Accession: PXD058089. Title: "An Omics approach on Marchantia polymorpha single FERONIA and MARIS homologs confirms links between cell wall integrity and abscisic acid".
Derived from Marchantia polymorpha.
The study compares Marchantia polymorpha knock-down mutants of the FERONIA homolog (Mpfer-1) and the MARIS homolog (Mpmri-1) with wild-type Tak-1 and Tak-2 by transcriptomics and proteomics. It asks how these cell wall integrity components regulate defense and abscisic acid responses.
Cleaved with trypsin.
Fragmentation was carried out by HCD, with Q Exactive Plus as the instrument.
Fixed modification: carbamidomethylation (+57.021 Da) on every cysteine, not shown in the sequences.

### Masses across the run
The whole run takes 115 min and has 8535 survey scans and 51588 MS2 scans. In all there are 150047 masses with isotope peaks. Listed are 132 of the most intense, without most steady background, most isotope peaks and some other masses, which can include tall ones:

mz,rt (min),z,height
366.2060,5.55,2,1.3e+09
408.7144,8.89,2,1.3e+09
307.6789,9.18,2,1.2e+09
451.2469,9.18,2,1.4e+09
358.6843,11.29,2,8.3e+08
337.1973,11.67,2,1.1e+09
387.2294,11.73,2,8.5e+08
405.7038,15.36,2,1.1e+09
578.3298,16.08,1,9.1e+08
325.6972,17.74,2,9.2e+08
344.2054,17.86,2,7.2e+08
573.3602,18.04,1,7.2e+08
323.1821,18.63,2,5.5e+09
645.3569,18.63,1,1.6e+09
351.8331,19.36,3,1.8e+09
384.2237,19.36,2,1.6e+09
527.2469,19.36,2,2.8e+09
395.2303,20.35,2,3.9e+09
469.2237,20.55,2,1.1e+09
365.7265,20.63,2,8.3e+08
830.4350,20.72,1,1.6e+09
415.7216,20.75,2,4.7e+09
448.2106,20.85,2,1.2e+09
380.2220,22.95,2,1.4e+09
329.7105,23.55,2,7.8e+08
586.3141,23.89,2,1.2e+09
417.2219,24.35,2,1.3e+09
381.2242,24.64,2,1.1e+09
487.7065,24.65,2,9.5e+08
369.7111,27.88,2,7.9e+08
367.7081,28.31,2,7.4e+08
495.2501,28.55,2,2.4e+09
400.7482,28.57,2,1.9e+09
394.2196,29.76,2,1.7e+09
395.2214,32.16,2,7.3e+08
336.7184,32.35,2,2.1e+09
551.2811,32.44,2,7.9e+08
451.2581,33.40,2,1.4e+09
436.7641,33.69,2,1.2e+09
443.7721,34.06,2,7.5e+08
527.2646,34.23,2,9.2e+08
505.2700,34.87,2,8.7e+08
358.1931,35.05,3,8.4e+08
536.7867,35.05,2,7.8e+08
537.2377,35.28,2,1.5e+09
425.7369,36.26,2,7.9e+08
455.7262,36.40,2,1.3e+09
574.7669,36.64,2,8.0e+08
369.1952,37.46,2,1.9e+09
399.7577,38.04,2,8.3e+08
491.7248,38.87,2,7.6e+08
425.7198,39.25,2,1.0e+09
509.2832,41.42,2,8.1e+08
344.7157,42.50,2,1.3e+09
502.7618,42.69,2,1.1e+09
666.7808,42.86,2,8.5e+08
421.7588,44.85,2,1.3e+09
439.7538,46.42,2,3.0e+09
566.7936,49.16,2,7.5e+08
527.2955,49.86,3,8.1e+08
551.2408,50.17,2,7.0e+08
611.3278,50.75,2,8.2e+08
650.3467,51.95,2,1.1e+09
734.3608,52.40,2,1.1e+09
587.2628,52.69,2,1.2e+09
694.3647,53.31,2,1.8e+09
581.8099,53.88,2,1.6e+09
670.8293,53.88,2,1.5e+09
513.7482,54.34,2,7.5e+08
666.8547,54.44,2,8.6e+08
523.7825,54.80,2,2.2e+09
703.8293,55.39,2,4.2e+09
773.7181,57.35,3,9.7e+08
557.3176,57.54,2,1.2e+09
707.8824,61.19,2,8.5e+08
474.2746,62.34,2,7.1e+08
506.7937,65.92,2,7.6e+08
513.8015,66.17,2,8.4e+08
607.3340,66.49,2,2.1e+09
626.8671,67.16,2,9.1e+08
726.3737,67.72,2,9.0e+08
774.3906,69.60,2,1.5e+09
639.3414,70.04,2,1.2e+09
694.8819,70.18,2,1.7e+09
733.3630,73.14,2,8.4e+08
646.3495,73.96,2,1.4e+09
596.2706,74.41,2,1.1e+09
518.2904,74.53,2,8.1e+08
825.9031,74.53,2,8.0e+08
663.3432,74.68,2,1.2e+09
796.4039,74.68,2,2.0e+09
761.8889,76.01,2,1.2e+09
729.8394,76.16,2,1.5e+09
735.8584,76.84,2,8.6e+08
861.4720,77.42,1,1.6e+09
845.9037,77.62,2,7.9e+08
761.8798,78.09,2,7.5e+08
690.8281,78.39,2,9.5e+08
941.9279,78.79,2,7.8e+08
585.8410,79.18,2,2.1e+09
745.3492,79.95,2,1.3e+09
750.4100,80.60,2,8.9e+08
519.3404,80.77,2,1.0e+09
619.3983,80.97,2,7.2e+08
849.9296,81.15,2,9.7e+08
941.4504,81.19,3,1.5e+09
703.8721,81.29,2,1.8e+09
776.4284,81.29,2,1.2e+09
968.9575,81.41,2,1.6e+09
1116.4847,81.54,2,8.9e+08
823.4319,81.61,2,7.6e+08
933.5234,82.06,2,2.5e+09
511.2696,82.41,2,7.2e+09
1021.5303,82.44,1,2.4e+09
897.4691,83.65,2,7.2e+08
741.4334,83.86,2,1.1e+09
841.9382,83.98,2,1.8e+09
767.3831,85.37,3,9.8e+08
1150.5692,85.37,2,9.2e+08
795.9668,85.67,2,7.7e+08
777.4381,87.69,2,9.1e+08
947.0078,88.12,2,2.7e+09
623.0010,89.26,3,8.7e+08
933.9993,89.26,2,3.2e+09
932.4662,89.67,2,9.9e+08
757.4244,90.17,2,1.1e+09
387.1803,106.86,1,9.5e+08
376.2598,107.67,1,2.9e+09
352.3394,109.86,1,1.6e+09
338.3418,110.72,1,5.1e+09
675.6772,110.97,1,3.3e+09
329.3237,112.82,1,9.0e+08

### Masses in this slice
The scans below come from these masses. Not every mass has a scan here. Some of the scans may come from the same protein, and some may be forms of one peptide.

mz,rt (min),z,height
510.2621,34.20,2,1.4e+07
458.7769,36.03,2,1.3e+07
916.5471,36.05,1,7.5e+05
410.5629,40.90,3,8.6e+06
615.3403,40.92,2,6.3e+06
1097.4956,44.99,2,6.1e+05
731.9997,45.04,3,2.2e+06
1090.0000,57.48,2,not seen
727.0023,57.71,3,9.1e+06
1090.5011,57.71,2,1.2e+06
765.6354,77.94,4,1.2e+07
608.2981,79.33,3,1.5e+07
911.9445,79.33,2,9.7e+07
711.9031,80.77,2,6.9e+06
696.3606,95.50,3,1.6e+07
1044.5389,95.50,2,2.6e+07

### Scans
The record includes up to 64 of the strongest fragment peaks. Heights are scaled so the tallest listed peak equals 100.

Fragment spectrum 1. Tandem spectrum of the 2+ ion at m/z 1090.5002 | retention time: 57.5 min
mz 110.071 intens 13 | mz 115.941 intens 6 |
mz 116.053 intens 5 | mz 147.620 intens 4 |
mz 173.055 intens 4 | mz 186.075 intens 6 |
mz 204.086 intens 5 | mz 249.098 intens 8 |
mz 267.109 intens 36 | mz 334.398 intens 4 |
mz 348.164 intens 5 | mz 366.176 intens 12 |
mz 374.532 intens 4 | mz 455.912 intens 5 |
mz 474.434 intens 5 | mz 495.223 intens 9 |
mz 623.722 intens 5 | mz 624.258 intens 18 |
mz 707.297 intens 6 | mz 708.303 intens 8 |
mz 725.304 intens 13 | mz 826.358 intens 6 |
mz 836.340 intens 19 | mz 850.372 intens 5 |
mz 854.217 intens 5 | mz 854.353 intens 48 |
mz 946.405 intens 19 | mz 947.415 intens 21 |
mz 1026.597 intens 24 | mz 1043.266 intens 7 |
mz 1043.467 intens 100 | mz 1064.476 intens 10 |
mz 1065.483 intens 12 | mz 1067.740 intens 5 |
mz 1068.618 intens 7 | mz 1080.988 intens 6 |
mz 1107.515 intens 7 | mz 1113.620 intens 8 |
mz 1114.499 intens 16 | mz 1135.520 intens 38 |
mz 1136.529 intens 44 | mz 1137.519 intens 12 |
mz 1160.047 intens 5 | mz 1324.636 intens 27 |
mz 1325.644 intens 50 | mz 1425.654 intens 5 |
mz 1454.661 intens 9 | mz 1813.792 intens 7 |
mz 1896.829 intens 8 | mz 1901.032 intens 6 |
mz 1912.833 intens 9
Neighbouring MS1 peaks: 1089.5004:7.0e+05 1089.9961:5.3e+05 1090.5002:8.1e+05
Proposed peptide: HEVEETEPIAPPPMSEEEK as its M+2 isotope
Match confidence: 0.99
Source protein: Uncharacterized protein (Mp_5g08930, A0AAF6BGF4)
Ion assignments: 1043.467 [y9], 1325.644 [y12 isotope], 854.353 [b7], 1136.529 [b10 isotope], 1135.520 [b10], 267.109 [b2], 1324.636 [y12], 947.415 [y8 isotope], 836.340 [b7-H2O], 946.405 [y8], 624.258 [b5], 1114.499 [y10], 110.071 [immonium H], 725.304 [b6], 1065.483 [b9 isotope], 366.176 [b3], 1064.476 [b9], 495.223 [b4], 708.303 [b6-H2O isotope], 249.098 [b2-H2O], 826.358 [a7], 1080.988 [parent-NH3++], 707.297 [b6-H2O], 348.164 [b3-H2O]

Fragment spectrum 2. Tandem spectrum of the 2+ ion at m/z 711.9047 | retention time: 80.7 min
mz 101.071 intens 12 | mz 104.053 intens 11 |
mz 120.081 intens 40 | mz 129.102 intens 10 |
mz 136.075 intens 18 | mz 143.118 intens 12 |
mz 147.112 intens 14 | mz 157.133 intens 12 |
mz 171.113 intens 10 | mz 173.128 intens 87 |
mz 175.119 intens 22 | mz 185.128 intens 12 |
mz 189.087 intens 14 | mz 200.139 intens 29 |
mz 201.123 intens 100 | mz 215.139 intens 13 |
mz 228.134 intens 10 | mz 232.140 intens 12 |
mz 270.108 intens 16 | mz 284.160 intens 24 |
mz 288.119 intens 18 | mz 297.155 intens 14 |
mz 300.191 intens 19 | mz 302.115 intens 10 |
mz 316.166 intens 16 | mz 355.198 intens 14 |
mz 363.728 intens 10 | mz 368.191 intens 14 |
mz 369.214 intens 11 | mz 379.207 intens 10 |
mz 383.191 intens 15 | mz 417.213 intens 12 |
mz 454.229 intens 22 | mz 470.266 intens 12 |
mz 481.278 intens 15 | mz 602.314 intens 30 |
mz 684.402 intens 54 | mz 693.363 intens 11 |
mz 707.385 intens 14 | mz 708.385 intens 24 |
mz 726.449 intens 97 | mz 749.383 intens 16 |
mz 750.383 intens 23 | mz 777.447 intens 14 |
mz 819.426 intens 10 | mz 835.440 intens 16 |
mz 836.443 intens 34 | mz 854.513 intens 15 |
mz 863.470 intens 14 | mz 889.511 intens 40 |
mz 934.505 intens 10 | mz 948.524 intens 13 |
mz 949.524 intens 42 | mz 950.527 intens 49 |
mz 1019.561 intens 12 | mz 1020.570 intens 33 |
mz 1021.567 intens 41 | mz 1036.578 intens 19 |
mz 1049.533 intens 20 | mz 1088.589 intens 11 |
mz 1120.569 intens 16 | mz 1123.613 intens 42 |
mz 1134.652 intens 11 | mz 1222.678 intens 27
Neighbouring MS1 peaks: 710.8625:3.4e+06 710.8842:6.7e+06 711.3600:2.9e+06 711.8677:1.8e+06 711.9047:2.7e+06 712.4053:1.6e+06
Proposed peptide: TVVSFYPAAGAIVK
Match confidence: 0.90
Source protein: Uncharacterized protein (Mp_5g08930, A0AAF6BGF4)
Ion assignments: 201.123 [b2], 726.449 [y8], 173.128 [a2], 1123.613 [y11], 889.511 [y9], 120.081 [immonium F], 1222.678 [y12], 1036.578 [y10], 300.191 [b3], 136.075 [immonium Y], 481.278 [int(PAAGAI)], 147.112 [y1], 368.191 [int(PAAGA)], 297.155 [int(PAAG)], 1019.561 [y10-NH3], 369.214 [b4-H2O], 363.728 [y8++], 129.102 [y1-H2O]

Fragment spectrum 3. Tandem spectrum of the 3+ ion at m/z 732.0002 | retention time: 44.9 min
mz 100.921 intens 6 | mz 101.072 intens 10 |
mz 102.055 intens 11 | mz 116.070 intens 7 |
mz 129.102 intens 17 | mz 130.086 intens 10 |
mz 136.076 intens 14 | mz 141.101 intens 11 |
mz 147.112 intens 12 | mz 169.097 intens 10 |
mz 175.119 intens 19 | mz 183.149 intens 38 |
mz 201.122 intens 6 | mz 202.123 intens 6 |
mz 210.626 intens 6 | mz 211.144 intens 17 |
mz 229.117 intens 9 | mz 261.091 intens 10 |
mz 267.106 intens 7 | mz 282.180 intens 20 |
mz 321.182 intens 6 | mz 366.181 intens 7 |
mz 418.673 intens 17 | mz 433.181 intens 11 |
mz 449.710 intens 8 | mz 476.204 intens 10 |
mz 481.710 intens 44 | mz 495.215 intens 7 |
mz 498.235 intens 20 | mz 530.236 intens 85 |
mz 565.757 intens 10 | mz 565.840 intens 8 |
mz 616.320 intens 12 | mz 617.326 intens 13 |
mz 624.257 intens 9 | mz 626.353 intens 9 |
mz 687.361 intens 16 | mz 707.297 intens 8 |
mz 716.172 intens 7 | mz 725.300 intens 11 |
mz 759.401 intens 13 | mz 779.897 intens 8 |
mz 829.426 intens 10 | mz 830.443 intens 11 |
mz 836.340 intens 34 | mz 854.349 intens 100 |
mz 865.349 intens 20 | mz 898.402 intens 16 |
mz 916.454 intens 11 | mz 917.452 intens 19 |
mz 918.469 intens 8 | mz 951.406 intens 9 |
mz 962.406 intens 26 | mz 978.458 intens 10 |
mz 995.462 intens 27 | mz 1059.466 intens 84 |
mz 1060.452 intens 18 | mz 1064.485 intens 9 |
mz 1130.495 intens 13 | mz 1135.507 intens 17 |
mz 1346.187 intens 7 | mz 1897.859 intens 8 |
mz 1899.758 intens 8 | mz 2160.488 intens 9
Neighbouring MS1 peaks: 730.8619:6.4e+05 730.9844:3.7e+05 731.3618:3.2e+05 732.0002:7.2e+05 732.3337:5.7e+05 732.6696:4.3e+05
Proposed peptide: HEVEETEPIAPPPM(+15.99)SEEEK
Match confidence: 0.99
Source protein: Uncharacterized protein (Mp_5g08930, A0AAF6BGF4)
Ion assignments: 854.349 [b7], 530.236 [y9++], 1059.466 [y9], 481.710 [y8++], 183.149 [int(PI-CO)], 836.340 [b7-H2O], 995.462 [y9-CH4SO], 962.406 [y8], 282.180 [int(PIA)], 498.235 [y9-CH4SO++], 865.349 [y7], 129.102 [y1-H2O], 211.144 [int(PI)], 418.673 [b7-H2O++], 1135.507 [b10], 1130.495 [y10], 147.112 [y1], 725.300 [b6], 141.101 [int(AP-CO)], 433.181 [y7++], 102.055 [immonium E], 130.086 [y1-NH3], 565.757 [y10++], 169.097 [int(AP)], 476.204 [b8++], 951.406 [b8], 1064.485 [b9], 624.257 [b5], 229.117 [int(EV)], 707.297 [b6-H2O], 449.710 [y8-CH4SO++], 267.106 [b2], 366.181 [b3], 495.215 [b4], 201.122 [int(EV-CO)]

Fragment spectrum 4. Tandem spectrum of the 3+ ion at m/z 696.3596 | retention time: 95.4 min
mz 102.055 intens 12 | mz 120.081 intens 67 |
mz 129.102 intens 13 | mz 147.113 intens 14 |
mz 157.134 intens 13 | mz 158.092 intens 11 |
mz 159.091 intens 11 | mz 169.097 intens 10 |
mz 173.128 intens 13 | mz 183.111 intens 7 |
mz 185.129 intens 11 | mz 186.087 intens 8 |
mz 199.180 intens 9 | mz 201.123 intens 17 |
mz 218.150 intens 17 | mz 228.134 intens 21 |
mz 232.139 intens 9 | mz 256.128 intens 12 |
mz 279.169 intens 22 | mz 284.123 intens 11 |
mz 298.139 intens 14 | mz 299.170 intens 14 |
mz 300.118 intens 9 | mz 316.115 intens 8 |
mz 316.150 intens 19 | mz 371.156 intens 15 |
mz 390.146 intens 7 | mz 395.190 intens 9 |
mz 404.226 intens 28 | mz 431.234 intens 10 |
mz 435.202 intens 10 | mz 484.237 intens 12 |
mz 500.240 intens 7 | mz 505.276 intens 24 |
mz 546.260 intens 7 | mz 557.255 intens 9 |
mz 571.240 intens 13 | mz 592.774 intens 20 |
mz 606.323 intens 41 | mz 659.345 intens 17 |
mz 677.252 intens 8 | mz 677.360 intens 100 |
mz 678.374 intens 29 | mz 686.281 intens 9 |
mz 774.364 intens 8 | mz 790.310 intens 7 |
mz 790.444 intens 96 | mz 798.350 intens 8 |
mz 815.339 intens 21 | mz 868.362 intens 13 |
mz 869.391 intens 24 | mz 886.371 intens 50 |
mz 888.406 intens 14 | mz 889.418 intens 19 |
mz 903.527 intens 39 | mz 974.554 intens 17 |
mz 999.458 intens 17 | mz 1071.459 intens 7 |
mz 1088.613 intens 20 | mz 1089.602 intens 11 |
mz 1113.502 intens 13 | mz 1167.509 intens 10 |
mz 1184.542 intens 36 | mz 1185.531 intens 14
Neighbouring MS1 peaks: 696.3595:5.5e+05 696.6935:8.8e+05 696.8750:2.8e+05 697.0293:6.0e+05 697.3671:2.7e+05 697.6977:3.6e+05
Proposed peptide: LSDPASDEALNALLATTWAK
Match confidence: 0.99
Source protein: Uncharacterized protein (Mp_1g15670, A0AAF6AQJ5)
Ion assignments: 677.360 [y6], 790.444 [y7], 886.371 [b9], 606.323 [y5], 903.527 [y8], 1184.542 [b12], 404.226 [y3], 505.276 [y4], 228.134 [int(LN)], 815.339 [b8], 1088.613 [y10], 316.150 [b3], 974.554 [y9], 201.123 [b2], 999.458 [b10], 218.150 [y2], 659.345 [y6-H2O], 371.156 [int(SDPA)], 147.113 [y1], 299.170 [int(ALN)], 298.139 [b3-H2O], 1113.502 [b11], 868.362 [b9-H2O], 157.134 [int(AL-CO)], 129.102 [y1-H2O], 173.128 [a2], 256.128 [int(PAS)], 102.055 [immonium E], 484.237 [b5], 284.123 [int(DPA)], 185.129 [int(AL)], 158.092 [int(NA-CO)], 159.091 [immonium W], 1167.509 [b12-NH3], 169.097 [int(PA)], 300.118 [int(SDP)], 395.190 [b4-H2O], 186.087 [int(NA)], 316.115 [int(DEA)], 183.111 [b2-H2O]

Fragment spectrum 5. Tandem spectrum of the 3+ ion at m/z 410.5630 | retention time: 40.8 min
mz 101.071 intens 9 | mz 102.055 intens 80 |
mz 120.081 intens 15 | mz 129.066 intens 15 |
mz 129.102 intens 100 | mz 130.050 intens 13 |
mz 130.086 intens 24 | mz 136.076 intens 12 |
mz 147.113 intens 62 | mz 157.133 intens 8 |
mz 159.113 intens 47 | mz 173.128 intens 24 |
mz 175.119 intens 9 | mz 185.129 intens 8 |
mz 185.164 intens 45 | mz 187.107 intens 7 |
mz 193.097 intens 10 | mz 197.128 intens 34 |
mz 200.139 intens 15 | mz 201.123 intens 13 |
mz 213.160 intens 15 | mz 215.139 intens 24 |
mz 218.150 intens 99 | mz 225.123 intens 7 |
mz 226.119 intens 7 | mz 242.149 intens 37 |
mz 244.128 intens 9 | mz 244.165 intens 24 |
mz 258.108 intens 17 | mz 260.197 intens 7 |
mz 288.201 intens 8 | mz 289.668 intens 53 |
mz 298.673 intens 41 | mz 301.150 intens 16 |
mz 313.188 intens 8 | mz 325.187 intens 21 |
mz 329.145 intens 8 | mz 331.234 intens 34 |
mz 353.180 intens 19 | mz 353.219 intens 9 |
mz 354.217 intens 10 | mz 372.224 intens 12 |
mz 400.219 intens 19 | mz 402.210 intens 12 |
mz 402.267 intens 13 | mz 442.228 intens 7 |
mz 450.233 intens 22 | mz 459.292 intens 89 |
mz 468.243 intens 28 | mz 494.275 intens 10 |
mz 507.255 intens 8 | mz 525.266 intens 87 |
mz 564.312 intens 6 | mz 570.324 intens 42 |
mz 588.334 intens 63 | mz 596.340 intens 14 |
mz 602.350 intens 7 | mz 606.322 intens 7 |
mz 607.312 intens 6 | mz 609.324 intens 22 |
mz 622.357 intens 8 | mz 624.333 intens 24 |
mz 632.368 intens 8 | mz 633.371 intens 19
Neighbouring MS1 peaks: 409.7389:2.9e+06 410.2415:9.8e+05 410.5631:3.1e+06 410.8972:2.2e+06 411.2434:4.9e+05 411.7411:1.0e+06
Proposed peptide: EIKDGVEGALAK
Match confidence: 0.99
Source protein: Uncharacterized protein (Mp_1g15670, A0AAF6AQJ5)
Ion assignments: 129.102 [y1-H2O], 218.150 [y2], 459.292 [y5], 525.266 [b5-H2O], 102.055 [a1], 588.334 [y6], 147.113 [y1], 570.324 [y6-H2O], 242.149 [int(GAL)], 331.234 [y3], 468.243 [b4-H2O], 215.139 [a2], 130.086 [y1-NH3], 624.333 [b6-H2O], 400.219 [int(KDGV)], 258.108 [int(EGA)], 301.150 [int(KDG)], 200.139 [y2-H2O], 129.066 [int(GA)], 402.267 [y4], 201.123 [y2-NH3], 494.275 [y10++], 244.128 [int(KD)], 101.071 [int(GA-CO)], 353.219 [b3-H2O], 185.129 [int(AL)], 157.133 [int(AL-CO)], 313.188 [int(GALA)], 225.123 [b2-H2O]

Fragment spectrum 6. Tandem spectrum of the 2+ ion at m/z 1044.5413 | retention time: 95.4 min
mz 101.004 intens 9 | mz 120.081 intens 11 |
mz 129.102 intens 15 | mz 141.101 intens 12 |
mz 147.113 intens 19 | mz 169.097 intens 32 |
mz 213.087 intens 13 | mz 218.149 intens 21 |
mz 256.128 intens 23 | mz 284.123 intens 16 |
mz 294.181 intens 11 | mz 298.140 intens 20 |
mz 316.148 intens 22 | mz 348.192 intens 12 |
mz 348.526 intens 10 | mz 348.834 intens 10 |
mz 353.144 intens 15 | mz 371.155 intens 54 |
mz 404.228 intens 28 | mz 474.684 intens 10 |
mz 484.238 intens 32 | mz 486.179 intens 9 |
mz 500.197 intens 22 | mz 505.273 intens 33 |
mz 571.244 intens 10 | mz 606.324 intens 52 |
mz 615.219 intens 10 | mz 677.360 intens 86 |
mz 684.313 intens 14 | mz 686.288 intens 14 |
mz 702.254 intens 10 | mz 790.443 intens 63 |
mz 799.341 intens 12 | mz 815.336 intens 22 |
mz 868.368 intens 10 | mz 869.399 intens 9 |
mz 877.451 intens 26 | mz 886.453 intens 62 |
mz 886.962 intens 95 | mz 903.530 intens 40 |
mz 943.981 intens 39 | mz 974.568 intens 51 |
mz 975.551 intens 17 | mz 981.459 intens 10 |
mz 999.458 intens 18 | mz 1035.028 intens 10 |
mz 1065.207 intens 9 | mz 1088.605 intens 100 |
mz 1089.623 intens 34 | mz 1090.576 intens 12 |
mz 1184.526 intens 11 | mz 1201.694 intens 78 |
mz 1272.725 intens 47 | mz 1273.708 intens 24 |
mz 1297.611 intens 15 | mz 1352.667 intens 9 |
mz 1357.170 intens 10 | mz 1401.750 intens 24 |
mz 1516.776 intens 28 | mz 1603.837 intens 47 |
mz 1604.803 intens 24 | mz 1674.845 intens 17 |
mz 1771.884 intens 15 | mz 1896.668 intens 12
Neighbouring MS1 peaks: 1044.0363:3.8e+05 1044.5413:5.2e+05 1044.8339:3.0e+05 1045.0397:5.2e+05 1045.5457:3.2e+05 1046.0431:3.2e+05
Proposed peptide: LSDPASDEALNALLATTWAK as its M+1 isotope
Match confidence: 0.99
Source protein: Uncharacterized protein (Mp_1g15670, A0AAF6AQJ5)
Ion assignments: 1088.605 [y10], 886.962 [y17++ isotope], 677.360 [y6], 1201.694 [y11], 790.443 [y7], 886.453 [y17++], 371.155 [int(SDPA)], 606.324 [y5], 974.568 [y9], 1603.837 [y15], 1272.725 [y12], 903.530 [y8], 943.981 [y18++], 505.273 [y4], 169.097 [int(PA)], 484.238 [b5], 404.228 [y3], 1516.776 [y14], 877.451 [y17-H2O++], 1401.750 [y13], 256.128 [int(PAS)], 500.197 [int(PASDE)], 815.336 [b8], 316.148 [b3], 218.149 [y2], 298.140 [b3-H2O], 147.113 [y1], 999.458 [b10], 1674.845 [y16], 284.123 [int(DPA)], 129.102 [y1-H2O], 1297.611 [b13], 686.288 [b7], 213.087 [int(DP)], 141.101 [int(PA-CO)], 1184.526 [b12], 981.459 [b10-H2O], 868.368 [b9-H2O], 1035.028 [parent-H2O++]

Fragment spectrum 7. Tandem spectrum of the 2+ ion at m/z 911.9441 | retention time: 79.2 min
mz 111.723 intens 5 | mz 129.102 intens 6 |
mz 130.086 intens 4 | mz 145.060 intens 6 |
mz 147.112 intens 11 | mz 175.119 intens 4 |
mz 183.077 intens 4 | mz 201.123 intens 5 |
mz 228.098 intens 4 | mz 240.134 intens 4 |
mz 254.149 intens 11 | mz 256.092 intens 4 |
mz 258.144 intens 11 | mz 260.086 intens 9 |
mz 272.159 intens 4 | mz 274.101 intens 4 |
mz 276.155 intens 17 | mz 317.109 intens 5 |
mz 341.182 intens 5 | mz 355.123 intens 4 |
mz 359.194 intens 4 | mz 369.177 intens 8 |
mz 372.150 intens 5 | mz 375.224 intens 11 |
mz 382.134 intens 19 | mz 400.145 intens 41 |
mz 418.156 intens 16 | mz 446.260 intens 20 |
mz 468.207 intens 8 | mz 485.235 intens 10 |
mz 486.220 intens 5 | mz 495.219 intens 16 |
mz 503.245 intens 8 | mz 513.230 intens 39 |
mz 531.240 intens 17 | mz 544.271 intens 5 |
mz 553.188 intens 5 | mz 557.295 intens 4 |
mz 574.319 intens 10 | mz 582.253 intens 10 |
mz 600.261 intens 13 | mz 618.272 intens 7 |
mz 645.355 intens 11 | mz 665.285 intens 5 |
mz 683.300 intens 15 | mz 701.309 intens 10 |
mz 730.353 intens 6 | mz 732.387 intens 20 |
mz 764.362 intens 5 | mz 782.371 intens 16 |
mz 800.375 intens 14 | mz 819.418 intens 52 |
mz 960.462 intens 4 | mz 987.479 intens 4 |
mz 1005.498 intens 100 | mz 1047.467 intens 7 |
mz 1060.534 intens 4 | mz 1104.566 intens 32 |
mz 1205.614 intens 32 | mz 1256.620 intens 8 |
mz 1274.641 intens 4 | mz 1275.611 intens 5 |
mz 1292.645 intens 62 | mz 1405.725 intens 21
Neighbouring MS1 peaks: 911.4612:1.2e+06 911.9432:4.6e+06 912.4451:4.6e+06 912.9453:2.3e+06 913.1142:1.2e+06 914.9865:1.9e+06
Proposed peptide: SGDGTLSTVWSSAQAVEK
Match confidence: 0.99
Source protein: Uncharacterized protein (Mp_1g15670, A0AAF6AQJ5)
Ion assignments: 1005.498 [y9], 1292.645 [y12], 819.418 [y8], 400.145 [b5-H2O], 513.230 [b6-H2O], 1205.614 [y11], 1104.566 [y10], 1405.725 [y13], 732.387 [y7], 446.260 [y4], 276.155 [y2], 531.240 [b6], 418.156 [b5], 800.375 [b9-H2O], 600.261 [b7-H2O], 645.355 [y6], 147.112 [y1], 375.224 [y3], 258.144 [y2-H2O], 254.149 [int(GTL-H2O)], 574.319 [y5], 701.309 [b8-H2O], 260.086 [b3], 503.245 [a6], 618.272 [b7], 129.102 [y1-H2O], 145.060 [b2], 317.109 [b4], 201.123 [int(LS)], 544.271 [y10-NH3++], 1275.611 [y12-NH3], 130.086 [y1-NH3], 256.092 [int(DGT-H2O)], 557.295 [y5-NH3], 987.479 [y9-H2O], 1274.641 [y12-H2O], 274.101 [int(DGT)], 272.159 [int(GTL)], 359.194 [int(GTLS)]

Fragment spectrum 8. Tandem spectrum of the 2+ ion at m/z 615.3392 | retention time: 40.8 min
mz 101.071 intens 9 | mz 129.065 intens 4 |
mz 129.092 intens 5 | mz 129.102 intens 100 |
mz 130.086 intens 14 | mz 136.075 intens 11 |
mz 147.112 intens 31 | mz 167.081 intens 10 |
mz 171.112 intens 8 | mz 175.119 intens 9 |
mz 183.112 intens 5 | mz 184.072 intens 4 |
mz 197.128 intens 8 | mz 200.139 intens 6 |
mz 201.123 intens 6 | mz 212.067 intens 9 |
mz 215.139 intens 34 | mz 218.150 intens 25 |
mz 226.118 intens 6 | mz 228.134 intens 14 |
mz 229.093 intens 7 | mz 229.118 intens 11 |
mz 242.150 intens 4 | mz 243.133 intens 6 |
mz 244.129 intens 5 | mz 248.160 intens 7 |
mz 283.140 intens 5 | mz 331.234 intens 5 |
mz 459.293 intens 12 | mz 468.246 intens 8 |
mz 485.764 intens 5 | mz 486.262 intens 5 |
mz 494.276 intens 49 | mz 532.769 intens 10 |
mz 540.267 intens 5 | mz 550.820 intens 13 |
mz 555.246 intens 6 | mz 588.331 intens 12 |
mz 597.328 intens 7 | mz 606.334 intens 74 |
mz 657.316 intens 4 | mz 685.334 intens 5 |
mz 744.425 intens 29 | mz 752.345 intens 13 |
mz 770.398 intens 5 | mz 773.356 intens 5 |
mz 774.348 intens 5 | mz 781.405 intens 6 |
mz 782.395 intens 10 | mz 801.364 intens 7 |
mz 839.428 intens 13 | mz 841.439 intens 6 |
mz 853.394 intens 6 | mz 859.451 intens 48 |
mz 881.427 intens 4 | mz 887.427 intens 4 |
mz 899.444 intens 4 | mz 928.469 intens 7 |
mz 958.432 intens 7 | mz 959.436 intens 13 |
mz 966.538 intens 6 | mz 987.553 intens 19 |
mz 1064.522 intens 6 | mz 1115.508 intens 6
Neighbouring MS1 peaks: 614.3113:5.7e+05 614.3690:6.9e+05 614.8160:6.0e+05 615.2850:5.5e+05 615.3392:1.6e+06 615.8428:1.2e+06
Same neutral mass as scan 5, in a different charge state and at about the same time. Recurring here: scan 5's y1, y2, y3, y5, y6 and y10++.
Proposed peptide: EIKDGVEGALAK
Match confidence: 0.99
Source protein: Uncharacterized protein (Mp_1g15670, A0AAF6AQJ5)
Ion assignments: 129.102 [y1-H2O], 606.334 [parent-H2O++], 494.276 [y10++], 859.451 [y9], 215.139 [a2], 147.112 [y1], 744.425 [y8], 218.150 [y2], 987.553 [y10], 130.086 [y1-NH3], 550.820 [y11++], 588.331 [y6], 459.293 [y5], 229.118 [int(VE)], 101.071 [int(GA-CO)], 468.246 [b4-H2O], 200.139 [y2-H2O], 841.439 [y9-H2O], 243.133 [b2], 201.123 [y2-NH3], 331.234 [y3], 486.262 [b4], 244.129 [int(KD)], 485.764 [y10-NH3++], 899.444 [b9], 881.427 [b9-H2O], 129.065 [int(GA)], 242.150 [int(GAL)]

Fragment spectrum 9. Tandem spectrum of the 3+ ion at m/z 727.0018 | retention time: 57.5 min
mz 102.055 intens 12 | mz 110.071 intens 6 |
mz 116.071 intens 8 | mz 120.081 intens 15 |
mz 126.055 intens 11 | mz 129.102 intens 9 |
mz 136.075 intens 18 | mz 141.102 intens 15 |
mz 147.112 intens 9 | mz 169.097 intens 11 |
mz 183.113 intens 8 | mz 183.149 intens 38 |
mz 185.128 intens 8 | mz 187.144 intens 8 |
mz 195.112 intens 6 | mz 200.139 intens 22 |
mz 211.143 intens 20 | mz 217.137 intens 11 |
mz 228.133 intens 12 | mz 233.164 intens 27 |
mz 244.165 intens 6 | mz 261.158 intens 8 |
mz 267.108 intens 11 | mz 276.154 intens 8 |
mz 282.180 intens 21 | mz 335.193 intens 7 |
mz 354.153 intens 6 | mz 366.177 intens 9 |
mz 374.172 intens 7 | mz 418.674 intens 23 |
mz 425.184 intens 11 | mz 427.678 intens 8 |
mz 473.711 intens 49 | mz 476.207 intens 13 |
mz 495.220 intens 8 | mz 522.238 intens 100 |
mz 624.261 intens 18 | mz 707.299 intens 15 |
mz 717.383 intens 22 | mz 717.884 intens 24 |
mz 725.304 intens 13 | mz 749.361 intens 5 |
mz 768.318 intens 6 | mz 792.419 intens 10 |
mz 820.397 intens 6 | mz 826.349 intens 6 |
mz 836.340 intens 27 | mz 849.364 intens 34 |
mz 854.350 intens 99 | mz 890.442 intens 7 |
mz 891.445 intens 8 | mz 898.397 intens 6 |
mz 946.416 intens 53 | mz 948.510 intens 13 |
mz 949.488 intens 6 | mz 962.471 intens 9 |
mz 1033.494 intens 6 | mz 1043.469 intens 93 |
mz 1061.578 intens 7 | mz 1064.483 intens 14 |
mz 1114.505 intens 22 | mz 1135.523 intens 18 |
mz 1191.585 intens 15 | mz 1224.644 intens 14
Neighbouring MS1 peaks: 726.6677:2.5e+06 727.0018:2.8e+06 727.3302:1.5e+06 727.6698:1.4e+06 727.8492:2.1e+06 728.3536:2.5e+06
Proposed peptide: HEVEETEPIAPPPMSEEEK as its M+1 isotope
Match confidence: 0.99
Source protein: Uncharacterized protein (Mp_5g08930, A0AAF6BGF4)
Ion assignments: 522.238 [y9++], 854.350 [b7], 1043.469 [y9], 946.416 [y8], 473.711 [y8++], 183.149 [int(PI-CO)], 849.364 [y7], 836.340 [b7-H2O], 418.674 [b7-H2O++], 1114.505 [y10], 282.180 [int(PIA)], 211.143 [int(PI)], 1135.523 [b10], 624.261 [b5], 141.102 [int(AP-CO)], 707.299 [b6-H2O], 1064.483 [b9], 476.207 [b8++], 725.304 [b6], 102.055 [immonium E], 425.184 [y7++], 267.108 [b2], 169.097 [int(AP)], 366.177 [b3], 129.102 [y1-H2O], 147.112 [y1], 495.220 [b4], 276.154 [y2], 185.128 [int(IA)], 427.678 [b7++], 354.153 [b6-H2O++], 110.071 [immonium H], 898.397 [y16-NH3++], 195.112 [int(PP)]

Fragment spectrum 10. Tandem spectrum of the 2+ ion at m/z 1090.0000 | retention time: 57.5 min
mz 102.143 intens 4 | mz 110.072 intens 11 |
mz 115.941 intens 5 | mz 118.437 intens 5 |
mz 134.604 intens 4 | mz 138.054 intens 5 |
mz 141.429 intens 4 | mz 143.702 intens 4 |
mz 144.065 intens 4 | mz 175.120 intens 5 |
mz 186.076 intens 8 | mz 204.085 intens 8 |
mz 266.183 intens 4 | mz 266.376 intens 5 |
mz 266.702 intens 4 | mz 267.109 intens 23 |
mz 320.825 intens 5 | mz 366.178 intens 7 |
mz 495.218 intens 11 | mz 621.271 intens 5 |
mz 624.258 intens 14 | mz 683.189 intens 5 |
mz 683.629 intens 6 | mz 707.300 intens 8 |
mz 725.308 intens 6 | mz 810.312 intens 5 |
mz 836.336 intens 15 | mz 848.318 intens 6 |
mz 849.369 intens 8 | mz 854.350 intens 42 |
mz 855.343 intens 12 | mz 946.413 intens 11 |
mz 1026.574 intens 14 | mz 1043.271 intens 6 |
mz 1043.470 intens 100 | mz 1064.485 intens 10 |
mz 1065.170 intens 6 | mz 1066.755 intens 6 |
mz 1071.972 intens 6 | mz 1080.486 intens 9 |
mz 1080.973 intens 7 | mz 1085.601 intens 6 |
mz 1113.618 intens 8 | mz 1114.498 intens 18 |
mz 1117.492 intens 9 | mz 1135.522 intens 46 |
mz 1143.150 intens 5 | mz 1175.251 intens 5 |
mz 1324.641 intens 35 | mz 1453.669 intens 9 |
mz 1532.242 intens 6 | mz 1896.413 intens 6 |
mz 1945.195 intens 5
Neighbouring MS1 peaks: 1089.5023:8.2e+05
Proposed peptide: HEVEETEPIAPPPMSEEEK as its M+1 isotope
Match confidence: 0.99
Source protein: Uncharacterized protein (Mp_5g08930, A0AAF6BGF4)
Ion assignments: 1043.470 [y9], 1135.522 [b10], 854.350 [b7], 1324.641 [y12], 267.109 [b2], 1114.498 [y10], 836.336 [b7-H2O], 624.258 [b5], 946.413 [y8], 495.218 [b4], 110.072 [immonium H], 1064.485 [b9], 1080.486 [parent-H2O++], 1453.669 [y13], 849.369 [y7], 707.300 [b6-H2O], 366.178 [b3], 1080.973 [parent-NH3++], 725.308 [b6], 621.271 [y5]

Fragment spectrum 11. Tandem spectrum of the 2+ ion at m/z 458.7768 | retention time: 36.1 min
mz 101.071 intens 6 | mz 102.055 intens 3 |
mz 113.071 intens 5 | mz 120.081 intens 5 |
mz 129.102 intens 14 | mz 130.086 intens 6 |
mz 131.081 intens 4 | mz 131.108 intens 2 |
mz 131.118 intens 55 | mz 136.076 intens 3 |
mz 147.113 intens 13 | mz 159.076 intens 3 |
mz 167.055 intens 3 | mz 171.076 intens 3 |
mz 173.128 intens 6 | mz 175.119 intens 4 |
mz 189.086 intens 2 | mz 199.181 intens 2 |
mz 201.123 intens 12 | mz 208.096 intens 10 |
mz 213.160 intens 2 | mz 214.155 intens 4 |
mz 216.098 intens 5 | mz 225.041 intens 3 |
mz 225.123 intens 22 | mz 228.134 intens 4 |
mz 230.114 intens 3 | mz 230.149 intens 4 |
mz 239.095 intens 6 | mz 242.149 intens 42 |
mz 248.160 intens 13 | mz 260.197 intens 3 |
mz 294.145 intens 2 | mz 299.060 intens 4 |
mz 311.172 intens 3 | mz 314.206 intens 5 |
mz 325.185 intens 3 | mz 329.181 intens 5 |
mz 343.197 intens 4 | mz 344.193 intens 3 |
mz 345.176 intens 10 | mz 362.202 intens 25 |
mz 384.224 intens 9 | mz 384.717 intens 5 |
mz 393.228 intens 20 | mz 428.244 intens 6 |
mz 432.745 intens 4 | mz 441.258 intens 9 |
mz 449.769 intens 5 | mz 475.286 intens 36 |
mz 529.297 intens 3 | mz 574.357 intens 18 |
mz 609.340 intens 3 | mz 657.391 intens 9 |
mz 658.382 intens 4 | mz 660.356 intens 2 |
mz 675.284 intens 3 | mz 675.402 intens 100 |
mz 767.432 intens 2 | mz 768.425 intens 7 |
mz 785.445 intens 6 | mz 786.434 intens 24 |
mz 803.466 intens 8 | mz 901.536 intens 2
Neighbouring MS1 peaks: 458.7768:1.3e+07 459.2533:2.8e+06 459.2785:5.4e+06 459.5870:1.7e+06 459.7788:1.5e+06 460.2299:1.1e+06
Proposed peptide: LQTVLNTK
Match confidence: 0.99
Source protein: Uncharacterized protein (Mp_5g08930, A0AAF6BGF4)
Ion assignments: 675.402 [y6], 242.149 [b2], 475.286 [y4], 362.202 [y3], 786.434 [y7-NH3], 225.123 [b2-NH3], 393.228 [y7-H2O++], 574.357 [y5], 129.102 [y1-H2O], 147.113 [y1], 248.160 [y2], 201.123 [int(TV)], 345.176 [y3-NH3], 657.391 [y6-H2O], 803.466 [y7], 173.128 [int(TV-CO)], 130.086 [y1-NH3], 101.071 [immonium Q], 785.445 [y7-H2O], 216.098 [int(NT)], 449.769 [parent-H2O++], 329.181 [int(QTV)], 314.206 [int(TVL)], 228.134 [int(LN)], 214.155 [a2], 343.197 [b3], 658.382 [y6-NH3], 230.149 [y2-H2O], 344.193 [y3-H2O], 325.185 [b3-H2O], 311.172 [int(QTV-H2O)], 230.114 [int(QT)], 213.160 [int(VL)]

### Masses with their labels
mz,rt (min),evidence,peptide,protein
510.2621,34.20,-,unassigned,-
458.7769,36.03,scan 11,LQTVLNTK,Uncharacterized protein (A0AAF6BGF4)
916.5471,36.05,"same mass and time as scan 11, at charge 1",LQTVLNTK,Uncharacterized protein (A0AAF6BGF4)
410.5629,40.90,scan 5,EIKDGVEGALAK,Uncharacterized protein (A0AAF6AQJ5)
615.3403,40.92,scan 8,EIKDGVEGALAK,Uncharacterized protein (A0AAF6AQJ5)
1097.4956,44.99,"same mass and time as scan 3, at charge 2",HEVEETEPIAPPPM(+15.99)SEEEK,Uncharacterized protein (A0AAF6BGF4)
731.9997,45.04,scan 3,HEVEETEPIAPPPM(+15.99)SEEEK,Uncharacterized protein (A0AAF6BGF4)
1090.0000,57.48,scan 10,HEVEETEPIAPPPMSEEEK as its M+1 isotope,Uncharacterized protein (A0AAF6BGF4)
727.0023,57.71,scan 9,HEVEETEPIAPPPMSEEEK as its M+1 isotope,Uncharacterized protein (A0AAF6BGF4)
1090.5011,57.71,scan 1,HEVEETEPIAPPPMSEEEK as its M+2 isotope,Uncharacterized protein (A0AAF6BGF4)
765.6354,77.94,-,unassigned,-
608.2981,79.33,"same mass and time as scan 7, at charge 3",SGDGTLSTVWSSAQAVEK,Uncharacterized protein (A0AAF6AQJ5)
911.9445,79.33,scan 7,SGDGTLSTVWSSAQAVEK,Uncharacterized protein (A0AAF6AQJ5)
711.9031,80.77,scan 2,TVVSFYPAAGAIVK,Uncharacterized protein (A0AAF6BGF4)
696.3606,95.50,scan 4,LSDPASDEALNALLATTWAK,Uncharacterized protein (A0AAF6AQJ5)
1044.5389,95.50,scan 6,LSDPASDEALNALLATTWAK as its M+1 isotope,Uncharacterized protein (A0AAF6AQJ5)

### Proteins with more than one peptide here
- Scans 1, 2, 3, 9, 10 and 11: 3 peptides of Uncharacterized protein (Mp_5g08930, A0AAF6BGF4). These scans cover residues 86-99, 226-244 and 247-254 of its 467 residues.
- Scans 4, 5, 6, 7 and 8: 3 peptides of Uncharacterized protein (Mp_1g15670, A0AAF6AQJ5). These scans cover residues 77-96 and 100-129 of its 230 residues.